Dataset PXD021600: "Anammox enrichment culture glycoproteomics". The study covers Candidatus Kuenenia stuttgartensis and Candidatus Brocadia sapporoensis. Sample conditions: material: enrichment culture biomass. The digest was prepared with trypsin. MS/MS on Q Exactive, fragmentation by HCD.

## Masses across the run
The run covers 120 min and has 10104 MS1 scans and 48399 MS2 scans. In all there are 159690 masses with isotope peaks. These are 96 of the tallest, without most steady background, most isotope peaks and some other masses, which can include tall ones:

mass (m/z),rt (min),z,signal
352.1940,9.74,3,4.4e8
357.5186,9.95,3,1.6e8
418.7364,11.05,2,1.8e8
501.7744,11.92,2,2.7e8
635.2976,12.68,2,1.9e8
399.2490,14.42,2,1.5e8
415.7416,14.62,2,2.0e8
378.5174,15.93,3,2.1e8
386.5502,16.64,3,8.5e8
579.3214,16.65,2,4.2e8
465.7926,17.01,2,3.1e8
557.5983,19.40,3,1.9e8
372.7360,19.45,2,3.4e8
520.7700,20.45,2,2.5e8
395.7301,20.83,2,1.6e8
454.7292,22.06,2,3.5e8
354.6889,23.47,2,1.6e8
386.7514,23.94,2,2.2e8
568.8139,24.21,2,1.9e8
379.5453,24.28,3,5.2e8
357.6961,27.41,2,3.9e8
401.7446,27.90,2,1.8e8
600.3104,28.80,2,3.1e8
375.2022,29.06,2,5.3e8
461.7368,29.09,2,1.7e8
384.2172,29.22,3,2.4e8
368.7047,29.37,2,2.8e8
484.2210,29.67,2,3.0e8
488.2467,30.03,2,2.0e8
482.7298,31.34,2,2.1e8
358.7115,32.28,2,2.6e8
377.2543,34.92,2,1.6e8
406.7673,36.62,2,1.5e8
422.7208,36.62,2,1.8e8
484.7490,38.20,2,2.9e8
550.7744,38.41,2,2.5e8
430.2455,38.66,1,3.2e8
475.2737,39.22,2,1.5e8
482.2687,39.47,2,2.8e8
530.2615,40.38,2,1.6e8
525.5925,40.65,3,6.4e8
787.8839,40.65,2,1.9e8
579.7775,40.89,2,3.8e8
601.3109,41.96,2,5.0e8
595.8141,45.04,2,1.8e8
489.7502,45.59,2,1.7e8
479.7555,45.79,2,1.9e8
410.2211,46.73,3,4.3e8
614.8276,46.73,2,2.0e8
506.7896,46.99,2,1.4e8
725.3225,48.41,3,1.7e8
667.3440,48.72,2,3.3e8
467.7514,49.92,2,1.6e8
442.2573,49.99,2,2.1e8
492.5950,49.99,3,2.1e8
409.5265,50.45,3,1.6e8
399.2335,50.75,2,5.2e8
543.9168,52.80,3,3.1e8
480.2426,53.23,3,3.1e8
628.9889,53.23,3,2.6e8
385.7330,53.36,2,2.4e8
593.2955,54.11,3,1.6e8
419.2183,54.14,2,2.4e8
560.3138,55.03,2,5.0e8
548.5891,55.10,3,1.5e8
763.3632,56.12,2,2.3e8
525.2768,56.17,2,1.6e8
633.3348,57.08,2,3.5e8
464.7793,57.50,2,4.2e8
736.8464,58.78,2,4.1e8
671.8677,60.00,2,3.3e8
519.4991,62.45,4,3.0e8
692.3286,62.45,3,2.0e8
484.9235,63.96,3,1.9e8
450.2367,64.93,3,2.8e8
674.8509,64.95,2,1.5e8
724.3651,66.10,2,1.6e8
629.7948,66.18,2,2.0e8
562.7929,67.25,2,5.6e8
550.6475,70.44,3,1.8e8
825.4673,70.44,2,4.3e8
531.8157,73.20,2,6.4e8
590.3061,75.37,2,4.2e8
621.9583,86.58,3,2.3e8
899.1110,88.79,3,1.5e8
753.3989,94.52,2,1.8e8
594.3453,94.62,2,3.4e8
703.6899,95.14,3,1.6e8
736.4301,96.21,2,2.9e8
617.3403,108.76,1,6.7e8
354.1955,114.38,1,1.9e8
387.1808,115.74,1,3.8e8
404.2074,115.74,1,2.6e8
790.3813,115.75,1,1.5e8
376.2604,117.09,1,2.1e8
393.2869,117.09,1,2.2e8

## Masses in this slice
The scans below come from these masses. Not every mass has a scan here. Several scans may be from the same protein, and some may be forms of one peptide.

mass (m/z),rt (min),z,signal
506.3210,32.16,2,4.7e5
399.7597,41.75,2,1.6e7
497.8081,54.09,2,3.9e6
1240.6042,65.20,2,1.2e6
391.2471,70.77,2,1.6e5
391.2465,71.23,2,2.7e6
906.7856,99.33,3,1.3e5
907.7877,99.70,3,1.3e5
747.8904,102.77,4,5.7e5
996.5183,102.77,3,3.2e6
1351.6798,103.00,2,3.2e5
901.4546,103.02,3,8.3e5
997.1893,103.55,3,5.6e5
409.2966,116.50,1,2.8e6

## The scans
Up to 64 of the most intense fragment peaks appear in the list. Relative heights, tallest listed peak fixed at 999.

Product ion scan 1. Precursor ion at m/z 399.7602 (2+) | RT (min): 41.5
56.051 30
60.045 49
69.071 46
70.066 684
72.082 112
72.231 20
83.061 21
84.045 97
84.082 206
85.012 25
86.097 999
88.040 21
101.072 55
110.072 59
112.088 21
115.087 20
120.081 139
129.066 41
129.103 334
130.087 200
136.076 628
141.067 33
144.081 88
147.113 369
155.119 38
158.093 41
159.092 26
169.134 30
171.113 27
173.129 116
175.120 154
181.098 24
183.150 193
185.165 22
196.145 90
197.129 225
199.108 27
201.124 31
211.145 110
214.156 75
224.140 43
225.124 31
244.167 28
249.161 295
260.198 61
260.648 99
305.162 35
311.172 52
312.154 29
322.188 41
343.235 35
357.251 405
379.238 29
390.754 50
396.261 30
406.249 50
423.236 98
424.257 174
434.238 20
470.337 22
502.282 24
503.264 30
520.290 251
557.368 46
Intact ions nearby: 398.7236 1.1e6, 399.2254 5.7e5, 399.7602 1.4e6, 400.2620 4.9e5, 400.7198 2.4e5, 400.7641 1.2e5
Putative IDs:
1. QLSIPIK (99%)
Source protein: Chaperonin GroEL (groEL, Q1PY41, Kuenenia stuttgartiensis)
Marked peaks:
mz,ion
60.05,imm. S
70.07,imm. P
84.05,imm. Q-NH3
84.08,imm. K-NH3
86.10,imm. L/I
101.07,a(1)+
129.10,y(1)-H2O+
130.09,y(1)-NH3+
147.11,y(1)+
173.13,internal LS-CO
183.15,internal IP-CO
201.12,internal LS
211.15,internal IP
214.16,a(2)+
224.14,b(2)-H2O+
225.12,b(2)-NH3+
260.20,y(2)+
311.17,b(3)-H2O+
312.15,b(3)-NH3+
357.25,y(3)+
390.75,prec-H2O++
424.26,b(4)-H2O+
470.34,y(4)+
557.37,y(5)+

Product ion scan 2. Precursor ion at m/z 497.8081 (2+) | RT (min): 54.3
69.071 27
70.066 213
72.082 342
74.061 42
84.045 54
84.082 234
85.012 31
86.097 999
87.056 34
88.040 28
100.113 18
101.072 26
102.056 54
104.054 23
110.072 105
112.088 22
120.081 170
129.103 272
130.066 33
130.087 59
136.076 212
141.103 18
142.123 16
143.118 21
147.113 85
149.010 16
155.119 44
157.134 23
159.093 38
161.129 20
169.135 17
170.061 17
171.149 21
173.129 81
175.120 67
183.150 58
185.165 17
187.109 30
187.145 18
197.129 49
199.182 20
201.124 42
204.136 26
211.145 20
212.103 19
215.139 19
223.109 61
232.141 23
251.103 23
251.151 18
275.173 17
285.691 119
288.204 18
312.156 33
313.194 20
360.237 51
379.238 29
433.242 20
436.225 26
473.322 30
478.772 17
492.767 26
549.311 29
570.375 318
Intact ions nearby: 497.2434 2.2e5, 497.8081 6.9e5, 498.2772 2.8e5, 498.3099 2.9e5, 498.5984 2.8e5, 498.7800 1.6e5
Putative IDs:
1. [Gln->pyro-Glu]-QLSIPIKGR (98%)
Source protein: Chaperonin GroEL (groEL, Q1PY41, Kuenenia stuttgartiensis)
Marked peaks:
mz,ion
70.07,imm. P
84.05,a(1)+
84.08,imm. K-NH3
86.10,imm. L/I
101.07,imm. Q
112.09,imm. R-NH3
173.13,internal LS-CO
175.12,y(1)+
183.15,internal IP-CO
197.13,a(2)+
201.12,internal LS
211.15,internal IP
232.14,y(2)+
285.69,y(5)++
312.16,b(3)+
360.24,y(3)+
473.32,y(4)+
570.38,y(5)+

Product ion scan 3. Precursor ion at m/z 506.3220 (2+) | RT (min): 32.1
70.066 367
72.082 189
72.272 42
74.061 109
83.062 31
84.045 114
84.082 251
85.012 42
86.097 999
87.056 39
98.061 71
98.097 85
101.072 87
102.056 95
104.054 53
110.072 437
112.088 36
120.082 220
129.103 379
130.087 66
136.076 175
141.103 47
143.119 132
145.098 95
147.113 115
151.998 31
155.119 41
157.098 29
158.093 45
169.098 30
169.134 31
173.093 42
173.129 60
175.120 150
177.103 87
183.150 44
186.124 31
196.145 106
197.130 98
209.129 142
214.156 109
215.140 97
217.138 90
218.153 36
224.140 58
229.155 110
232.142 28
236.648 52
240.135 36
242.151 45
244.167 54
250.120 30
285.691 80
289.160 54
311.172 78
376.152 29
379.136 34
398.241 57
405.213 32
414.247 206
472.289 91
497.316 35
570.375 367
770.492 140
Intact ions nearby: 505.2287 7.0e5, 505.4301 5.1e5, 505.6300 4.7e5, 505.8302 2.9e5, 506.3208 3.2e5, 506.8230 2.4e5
Against scan 2, this peptide measures about 17.03 Da heavier. Shared peaks include scan 2's y(1)+, y(2)+, y(5)+ and y(5)++.
Putative IDs:
1. QLSIPIKGR (98%)
Source protein: Chaperonin GroEL (groEL, Q1PY41, Kuenenia stuttgartiensis)
Marked peaks:
mz,ion
70.07,imm. P
84.05,imm. Q-NH3
84.08,imm. K-NH3
86.10,imm. L/I
101.07,a(1)+
112.09,imm. R-NH3
158.09,y(1)-NH3+
175.12,y(1)+
214.16,a(2)+
224.14,b(2)-H2O+
232.14,y(2)+
242.15,b(2)+
285.69,y(5)++
311.17,b(3)-H2O+
497.32,prec-H2O++
570.38,y(5)+
770.49,y(7)+

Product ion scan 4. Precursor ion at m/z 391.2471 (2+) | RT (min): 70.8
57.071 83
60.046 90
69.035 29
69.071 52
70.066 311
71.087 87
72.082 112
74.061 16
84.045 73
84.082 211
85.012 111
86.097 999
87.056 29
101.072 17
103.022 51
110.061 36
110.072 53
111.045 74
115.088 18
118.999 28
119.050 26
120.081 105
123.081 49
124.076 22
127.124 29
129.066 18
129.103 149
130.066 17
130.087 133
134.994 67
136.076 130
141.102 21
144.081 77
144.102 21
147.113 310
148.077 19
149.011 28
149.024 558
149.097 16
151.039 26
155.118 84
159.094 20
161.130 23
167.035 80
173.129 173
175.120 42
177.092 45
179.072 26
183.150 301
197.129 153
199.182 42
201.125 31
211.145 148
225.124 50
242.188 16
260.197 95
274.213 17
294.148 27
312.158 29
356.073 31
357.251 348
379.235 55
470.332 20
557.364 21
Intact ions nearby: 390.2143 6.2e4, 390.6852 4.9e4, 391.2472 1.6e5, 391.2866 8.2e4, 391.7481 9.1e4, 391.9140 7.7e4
Relative to scan 1, the neutral mass is about 17.03 Da lighter. The peaks in common include scan 1's y(1)+, y(2)+, y(3)+, y(4)+ and y(5)+.
Putative IDs:
1. [Gln->pyro-Glu]-QLSIPIK (98%)
Source protein: Chaperonin GroEL (groEL, Q1PY41, Kuenenia stuttgartiensis)
Marked peaks:
mz,ion
60.05,imm. S
70.07,imm. P
84.05,a(1)+
84.08,imm. K-NH3
86.10,imm. L/I
101.07,imm. Q
129.10,y(1)-H2O+
130.09,y(1)-NH3+
147.11,y(1)+
173.13,internal LS-CO
183.15,internal IP-CO
197.13,a(2)+
201.13,internal LS
211.15,internal IP
225.12,b(2)+
242.19,y(2)-H2O+
260.20,y(2)+
294.15,b(3)-H2O+
312.16,b(3)+
357.25,y(3)+
470.33,y(4)+
557.36,y(5)+

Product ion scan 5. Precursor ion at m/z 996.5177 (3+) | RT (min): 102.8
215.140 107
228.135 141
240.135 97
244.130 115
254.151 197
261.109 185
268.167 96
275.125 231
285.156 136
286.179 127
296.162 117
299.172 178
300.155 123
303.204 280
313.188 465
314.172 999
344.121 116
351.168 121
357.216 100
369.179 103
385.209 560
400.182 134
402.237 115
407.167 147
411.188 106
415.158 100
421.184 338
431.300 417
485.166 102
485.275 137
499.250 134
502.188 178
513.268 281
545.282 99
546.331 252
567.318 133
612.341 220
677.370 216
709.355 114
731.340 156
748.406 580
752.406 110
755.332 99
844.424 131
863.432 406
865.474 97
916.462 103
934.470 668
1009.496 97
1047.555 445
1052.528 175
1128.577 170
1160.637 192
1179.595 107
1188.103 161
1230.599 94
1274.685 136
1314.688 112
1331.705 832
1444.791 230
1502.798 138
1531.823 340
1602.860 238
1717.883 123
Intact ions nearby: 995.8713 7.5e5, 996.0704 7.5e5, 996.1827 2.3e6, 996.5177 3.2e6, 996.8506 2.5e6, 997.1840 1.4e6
Putative IDs:
1. AEIAQVGTISANNDASIGNLLADAMDKVGK picked at isotope +1 (99%)
Source protein: Chaperonin GroEL (groEL, Q1PY41, Kuenenia stuttgartiensis)
Marked peaks:
mz,ion
215.14,internal TI
228.14,internal QV
244.13,internal DK
285.16,internal QVG
286.18,a(3)+
296.16,b(3)-H2O+
299.17,internal AQV
300.16,internal LAD
303.20,y(3)+
313.19,internal IAQ
314.17,b(3)+
344.12,internal NND
357.22,a(4)+
385.21,b(4)+
415.16,internal ANND
431.30,y(4)+
485.28,a(5)+
513.27,b(5)+
546.33,y(5)+
612.34,b(6)+
677.37,y(6)+
748.41,y(7)+
863.43,y(8)+
865.47,b(9)-H2O+
916.46,y(18)++
934.47,y(9)+
1047.56,y(10)+
1052.53,y(21)++
1160.64,y(11)+
1179.60,y(24)-NH3++
1188.10,y(24)++
1274.69,y(12)+
1314.69,y(13)-NH3+
1331.71,y(13)+
1444.79,y(14)+
1531.82,y(15)+
1602.86,y(16)+
1717.88,y(17)+

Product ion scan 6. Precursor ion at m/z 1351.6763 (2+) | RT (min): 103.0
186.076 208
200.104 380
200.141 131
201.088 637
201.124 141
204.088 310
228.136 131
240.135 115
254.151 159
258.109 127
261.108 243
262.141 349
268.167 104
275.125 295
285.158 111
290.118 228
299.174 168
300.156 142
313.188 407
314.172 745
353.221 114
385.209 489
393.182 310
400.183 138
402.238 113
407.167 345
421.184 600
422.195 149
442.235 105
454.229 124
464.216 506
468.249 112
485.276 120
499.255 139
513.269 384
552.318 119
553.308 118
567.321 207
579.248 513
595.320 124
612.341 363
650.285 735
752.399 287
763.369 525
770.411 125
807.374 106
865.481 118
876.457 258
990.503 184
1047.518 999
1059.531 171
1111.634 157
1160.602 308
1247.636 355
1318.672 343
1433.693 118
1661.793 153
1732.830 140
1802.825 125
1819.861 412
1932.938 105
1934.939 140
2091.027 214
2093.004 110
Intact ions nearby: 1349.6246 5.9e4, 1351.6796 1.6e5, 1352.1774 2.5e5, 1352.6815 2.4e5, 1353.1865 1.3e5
Putative IDs:
1. AEIAQVGTISANNDASIGNLLADAMDK (99%)
Source protein: Chaperonin GroEL (groEL, Q1PY41, Kuenenia stuttgartiensis)
Marked peaks:
mz,ion
200.10,internal AQ
200.14,internal QV-CO
201.09,b(2)+
201.12,internal IS
228.14,internal QV
258.11,internal ADA
262.14,y(2)+
285.16,internal QVG
299.17,internal AQV
300.16,internal LAD
313.19,internal IAQ
314.17,b(3)+
385.21,b(4)+
393.18,y(3)+
442.24,internal EIAQ
464.22,y(4)+
485.28,a(5)+
513.27,b(5)+
579.25,y(5)+
595.32,b(6)-NH3+
612.34,b(6)+
650.29,y(6)+
752.40,b(8)-H2O+
763.37,y(7)+
770.41,b(8)+
865.48,b(9)-H2O+
876.46,y(8)+
990.50,y(9)+
1047.52,y(10)+
1160.60,y(11)+
1247.64,y(12)+
1318.67,y(13)+
1433.69,y(14)+
1661.79,y(16)+
1732.83,y(17)+
1802.83,y(18)-NH3+
1819.86,y(18)+
1932.94,y(19)+
2091.03,y(21)+

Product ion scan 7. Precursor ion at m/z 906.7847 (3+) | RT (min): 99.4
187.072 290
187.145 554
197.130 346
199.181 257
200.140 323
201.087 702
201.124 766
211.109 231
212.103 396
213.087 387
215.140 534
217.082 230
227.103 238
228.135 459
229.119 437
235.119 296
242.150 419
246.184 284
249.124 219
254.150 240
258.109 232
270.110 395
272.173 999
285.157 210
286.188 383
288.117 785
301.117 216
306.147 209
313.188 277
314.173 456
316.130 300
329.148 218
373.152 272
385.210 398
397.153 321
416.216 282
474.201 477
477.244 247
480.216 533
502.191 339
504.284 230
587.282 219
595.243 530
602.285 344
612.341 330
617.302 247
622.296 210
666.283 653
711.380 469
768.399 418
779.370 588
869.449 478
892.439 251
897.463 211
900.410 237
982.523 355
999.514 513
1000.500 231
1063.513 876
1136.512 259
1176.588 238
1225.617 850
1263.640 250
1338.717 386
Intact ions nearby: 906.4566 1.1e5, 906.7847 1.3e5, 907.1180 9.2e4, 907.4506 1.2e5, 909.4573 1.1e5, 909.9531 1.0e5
Compared with scan 6, the neutral mass is about 15.99 Da heavier. Shared peaks include that scan's b(2)+, b(3)+, b(4)+ and b(6)+. Shifted by that mass: that scan's y(4)+ to 480.22, y(5)+ to 595.24, y(6)+ to 666.28, y(7)+ to 779.37, y(8)+ to 892.44.
Putative IDs:
1. AEIAQVGTISANNDASIGNLLADAM[Oxidation]DK (90%)
Source protein: Chaperonin GroEL (groEL, Q1PY41, Kuenenia stuttgartiensis)
Marked peaks:
mz,ion
201.09,b(2)+
258.11,internal ADA
285.16,internal QVG
301.12,internal NDA
313.19,internal IAQ
314.17,b(3)+
385.21,b(4)+
416.22,y(4)-CH4SO+
480.22,y(4)+
595.24,y(5)+
602.29,y(6)-CH4SO+
612.34,b(6)+
666.28,y(6)+
779.37,y(7)+
892.44,y(8)+
999.51,y(10)-CH4SO+
1063.51,y(10)+
1176.59,y(11)+
1263.64,y(12)+

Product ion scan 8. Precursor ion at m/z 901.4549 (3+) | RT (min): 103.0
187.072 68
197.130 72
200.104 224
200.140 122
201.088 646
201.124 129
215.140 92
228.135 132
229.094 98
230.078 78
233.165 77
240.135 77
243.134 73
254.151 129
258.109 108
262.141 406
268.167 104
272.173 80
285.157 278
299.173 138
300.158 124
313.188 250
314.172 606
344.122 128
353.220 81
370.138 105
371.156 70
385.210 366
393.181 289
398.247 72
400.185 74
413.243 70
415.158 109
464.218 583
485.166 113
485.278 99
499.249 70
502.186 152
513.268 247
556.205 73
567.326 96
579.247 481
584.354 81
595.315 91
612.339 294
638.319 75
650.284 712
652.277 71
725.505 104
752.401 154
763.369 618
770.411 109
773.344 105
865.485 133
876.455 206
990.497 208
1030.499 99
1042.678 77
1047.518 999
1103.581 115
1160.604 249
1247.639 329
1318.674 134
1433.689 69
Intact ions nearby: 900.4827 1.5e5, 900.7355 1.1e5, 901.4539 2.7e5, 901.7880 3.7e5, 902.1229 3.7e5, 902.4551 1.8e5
Same neutral mass as scan 6, in a different charge state and at about the same time. The peaks in common include that scan's y(7)+, y(8)+, y(9)+, y(10)+, y(11)+, y(12)+, y(13)+ and y(14)+.
Putative IDs:
1. AEIAQVGTISANNDASIGNLLADAMDK (99%)
Source protein: Chaperonin GroEL (groEL, Q1PY41, Kuenenia stuttgartiensis)
Marked peaks:
mz,ion
187.07,internal DA
197.13,internal TI-H2O
200.10,internal AQ
200.14,internal QV-CO
201.09,b(2)+
201.12,internal IS
215.14,internal TI
228.14,internal QV
229.09,internal NN
230.08,internal ND
243.13,internal EI
258.11,internal ADA
262.14,y(2)+
285.16,internal QVG
299.17,internal AQV
300.16,internal LAD
313.19,internal IAQ
314.17,b(3)+
344.12,internal NND
385.21,b(4)+
393.18,y(3)+
413.24,internal LLAD
415.16,internal ANND
464.22,y(4)+
513.27,b(5)+
579.25,y(5)+
595.32,b(6)-NH3+
612.34,b(6)+
650.28,y(6)+
752.40,b(8)-H2O+
763.37,y(7)+
770.41,b(8)+
865.49,b(9)-H2O+
876.46,y(8)+
990.50,y(9)+
1030.50,y(10)-NH3+
1047.52,y(10)+
1160.60,y(11)+
1247.64,y(12)+
1318.67,y(13)+
1433.69,y(14)+

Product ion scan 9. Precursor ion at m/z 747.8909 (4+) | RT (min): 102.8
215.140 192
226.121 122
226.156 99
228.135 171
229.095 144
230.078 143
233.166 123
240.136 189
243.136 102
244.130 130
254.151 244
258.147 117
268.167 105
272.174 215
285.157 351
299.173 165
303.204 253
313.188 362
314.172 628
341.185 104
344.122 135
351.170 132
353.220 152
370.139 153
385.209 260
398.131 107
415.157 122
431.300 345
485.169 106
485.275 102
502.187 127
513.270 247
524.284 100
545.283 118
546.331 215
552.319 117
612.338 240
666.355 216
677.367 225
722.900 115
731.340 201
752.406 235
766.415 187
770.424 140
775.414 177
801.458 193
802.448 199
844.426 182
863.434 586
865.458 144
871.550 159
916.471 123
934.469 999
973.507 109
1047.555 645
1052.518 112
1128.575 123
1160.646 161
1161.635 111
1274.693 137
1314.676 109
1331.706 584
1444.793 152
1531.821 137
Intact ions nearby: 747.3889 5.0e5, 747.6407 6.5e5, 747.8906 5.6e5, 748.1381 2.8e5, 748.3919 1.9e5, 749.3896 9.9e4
Putative IDs:
1. AEIAQVGTISANNDASIGNLLADAMDKVGK picked at isotope +2 (99%)
Source protein: Chaperonin GroEL (groEL, Q1PY41, Kuenenia stuttgartiensis)
Marked peaks:
mz,ion
215.14,internal TI
228.14,internal QV
229.10,internal NN
230.08,internal ND
240.14,internal VGT-H2O
243.14,internal EI
244.13,internal DK
258.15,internal VGT
285.16,internal QVG
299.17,internal AQV
303.20,y(3)+
313.19,internal IAQ
314.17,b(3)+
344.12,internal NND
385.21,b(4)+
415.16,internal ANND
431.30,y(4)+
485.28,a(5)+
513.27,b(5)+
524.28,y(10)++
546.33,y(5)+
612.34,b(6)+
666.36,y(13)++
677.37,y(6)+
722.90,y(14)++
752.41,b(8)-H2O+
766.42,y(15)++
863.43,y(8)+
916.47,y(18)++
934.47,y(9)+
1047.56,y(10)+
1052.52,y(21)++
1160.65,y(11)+
1274.69,y(12)+
1314.68,y(13)-NH3+
1331.71,y(13)+
1444.79,y(14)+
1531.82,y(15)+

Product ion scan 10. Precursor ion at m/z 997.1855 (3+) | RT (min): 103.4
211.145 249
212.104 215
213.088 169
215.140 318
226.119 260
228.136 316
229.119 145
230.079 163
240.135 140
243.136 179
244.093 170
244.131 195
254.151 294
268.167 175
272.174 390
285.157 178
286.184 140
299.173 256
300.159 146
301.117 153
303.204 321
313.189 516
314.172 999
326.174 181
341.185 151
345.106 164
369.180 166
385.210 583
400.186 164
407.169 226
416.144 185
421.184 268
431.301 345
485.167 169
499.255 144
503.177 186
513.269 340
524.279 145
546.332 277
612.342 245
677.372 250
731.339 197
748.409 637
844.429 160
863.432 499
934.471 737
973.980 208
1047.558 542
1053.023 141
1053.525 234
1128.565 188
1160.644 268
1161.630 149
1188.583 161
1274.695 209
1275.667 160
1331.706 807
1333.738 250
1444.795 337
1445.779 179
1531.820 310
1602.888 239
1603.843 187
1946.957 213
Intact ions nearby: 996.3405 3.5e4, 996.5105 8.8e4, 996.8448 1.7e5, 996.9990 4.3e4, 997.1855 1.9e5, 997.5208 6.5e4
Putative IDs:
1. AEIAQVGTISAN[Deamidated]NDASIGNLLADAMDKVGK picked at isotope +2 (45%)
2. AEIAQVGTISANN[Deamidated]DASIGNLLADAMDKVGK picked at isotope +2 (40%)
Source protein: Chaperonin GroEL (groEL, Q1PY41, Kuenenia stuttgartiensis)
Marked peaks (best match):
mz,ion
215.14,internal TI
228.14,internal QV
230.08,internal N[Deamidated]N
243.14,internal EI
244.13,internal DK
285.16,internal QVG
299.17,internal AQV
300.16,internal LAD
301.12,internal AN[Deamidated]N
303.20,y(3)+
313.19,internal IAQ
314.17,b(3)+
345.11,internal N[Deamidated]ND
385.21,b(4)+
416.14,internal AN[Deamidated]ND
431.30,y(4)+
513.27,b(5)+
524.28,y(10)++
546.33,y(5)+
612.34,b(6)+
677.37,y(6)+
748.41,y(7)+
863.43,y(8)+
934.47,y(9)+
973.98,y(19)++
1047.56,y(10)+
1053.02,y(21)++
1053.53,y(21)++ M+1
1160.64,y(11)+
1188.58,y(24)++
1274.70,y(12)+
1331.71,y(13)+
1444.80,y(14)+
1531.82,y(15)+
1602.89,y(16)+
1946.96,y(19)+

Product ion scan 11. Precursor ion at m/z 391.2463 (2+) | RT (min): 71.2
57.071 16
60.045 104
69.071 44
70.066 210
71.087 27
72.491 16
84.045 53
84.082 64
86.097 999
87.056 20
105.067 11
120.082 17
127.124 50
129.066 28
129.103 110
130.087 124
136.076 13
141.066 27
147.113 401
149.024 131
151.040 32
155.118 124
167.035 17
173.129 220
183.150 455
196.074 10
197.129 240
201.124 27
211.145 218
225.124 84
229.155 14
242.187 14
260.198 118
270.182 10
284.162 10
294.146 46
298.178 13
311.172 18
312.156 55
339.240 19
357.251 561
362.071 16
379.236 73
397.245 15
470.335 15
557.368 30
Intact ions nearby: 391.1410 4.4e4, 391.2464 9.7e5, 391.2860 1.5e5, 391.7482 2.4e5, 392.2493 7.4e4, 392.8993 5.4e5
Same precursor as scan 4 and at about the same time. Recurring here: scan 4's b(2)+, b(3)+, y(1)+, y(2)+, y(3)+, y(4)+ and y(5)+.
Putative IDs:
1. [Gln->pyro-Glu]-QLSIPIK (98%)
Source protein: Chaperonin GroEL (groEL, Q1PY41, Kuenenia stuttgartiensis)
Marked peaks:
mz,ion
60.05,imm. S
70.07,imm. P
84.05,a(1)+
84.08,imm. K-NH3
86.10,imm. L/I
129.10,y(1)-H2O+
130.09,y(1)-NH3+
147.11,y(1)+
173.13,internal LS-CO
183.15,internal IP-CO
197.13,a(2)+
201.12,internal LS
211.15,internal IP
225.12,b(2)+
242.19,y(2)-H2O+
260.20,y(2)+
270.18,y(5)-H2O++
284.16,a(3)+
294.15,b(3)-H2O+
298.18,internal SIP
312.16,b(3)+
339.24,y(3)-H2O+
357.25,y(3)+
470.34,y(4)+
557.37,y(5)+

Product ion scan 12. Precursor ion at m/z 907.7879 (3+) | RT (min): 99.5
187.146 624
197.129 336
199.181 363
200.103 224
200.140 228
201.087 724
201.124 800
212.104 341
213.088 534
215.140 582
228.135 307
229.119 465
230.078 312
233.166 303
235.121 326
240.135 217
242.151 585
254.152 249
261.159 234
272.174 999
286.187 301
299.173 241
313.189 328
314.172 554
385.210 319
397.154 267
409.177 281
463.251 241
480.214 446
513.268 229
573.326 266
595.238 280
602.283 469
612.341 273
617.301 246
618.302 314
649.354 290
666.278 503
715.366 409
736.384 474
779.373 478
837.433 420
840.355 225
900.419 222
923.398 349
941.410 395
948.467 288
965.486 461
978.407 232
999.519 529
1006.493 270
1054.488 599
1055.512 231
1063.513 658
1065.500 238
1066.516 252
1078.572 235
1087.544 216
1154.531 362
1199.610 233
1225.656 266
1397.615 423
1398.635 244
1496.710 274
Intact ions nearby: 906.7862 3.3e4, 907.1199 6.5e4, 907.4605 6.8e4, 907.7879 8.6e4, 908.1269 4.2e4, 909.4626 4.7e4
Putative IDs:
1. AEIAQVGTISANNDASIGNLLADAM[Oxidation]DK picked at isotope +3 (85%)
Source protein: Chaperonin GroEL (groEL, Q1PY41, Kuenenia stuttgartiensis)
Marked peaks:
mz,ion
201.09,b(2)+
299.17,internal AQV
313.19,internal IAQ
314.17,b(3)+
385.21,b(4)+
409.18,y(3)+
480.21,y(4)+
513.27,b(5)+
595.24,y(5)+
602.28,y(6)-CH4SO+
612.34,b(6)+
666.28,y(6)+
715.37,y(7)-CH4SO+
999.52,y(10)-CH4SO+
1006.49,y(9)+
1063.51,y(10)+

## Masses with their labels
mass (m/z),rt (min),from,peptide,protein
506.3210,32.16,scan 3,QLSIPIKGR,groEL
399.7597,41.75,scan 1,QLSIPIK,groEL
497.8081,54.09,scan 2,[Gln->pyro-Glu]-QLSIPIKGR,groEL
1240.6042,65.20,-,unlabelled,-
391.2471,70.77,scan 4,[Gln->pyro-Glu]-QLSIPIK,groEL
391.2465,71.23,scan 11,[Gln->pyro-Glu]-QLSIPIK,groEL
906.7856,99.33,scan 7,AEIAQVGTISANNDASIGNLLADAM[Oxidation]DK,groEL
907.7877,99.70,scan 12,AEIAQVGTISANNDASIGNLLADAM[Oxidation]DK picked at isotope +3,groEL
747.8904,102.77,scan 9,AEIAQVGTISANNDASIGNLLADAMDKVGK picked at isotope +2,groEL
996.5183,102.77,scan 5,AEIAQVGTISANNDASIGNLLADAMDKVGK picked at isotope +1,groEL
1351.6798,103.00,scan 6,AEIAQVGTISANNDASIGNLLADAMDK,groEL
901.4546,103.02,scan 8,AEIAQVGTISANNDASIGNLLADAMDK,groEL
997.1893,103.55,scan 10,AEIAQVGTISAN[Deamidated]NDASIGNLLADAMDKVGK picked at isotope +2 (uncertain),groEL
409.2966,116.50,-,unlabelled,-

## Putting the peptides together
- Scans 1, 2, 3, 4, 5, 6, 7, 8, 9, 10, 11 and 12: 4 peptides of Chaperonin GroEL (groEL, Q1PY41, Kuenenia stuttgartiensis). These scans cover residues 133-171 of its 539 residues.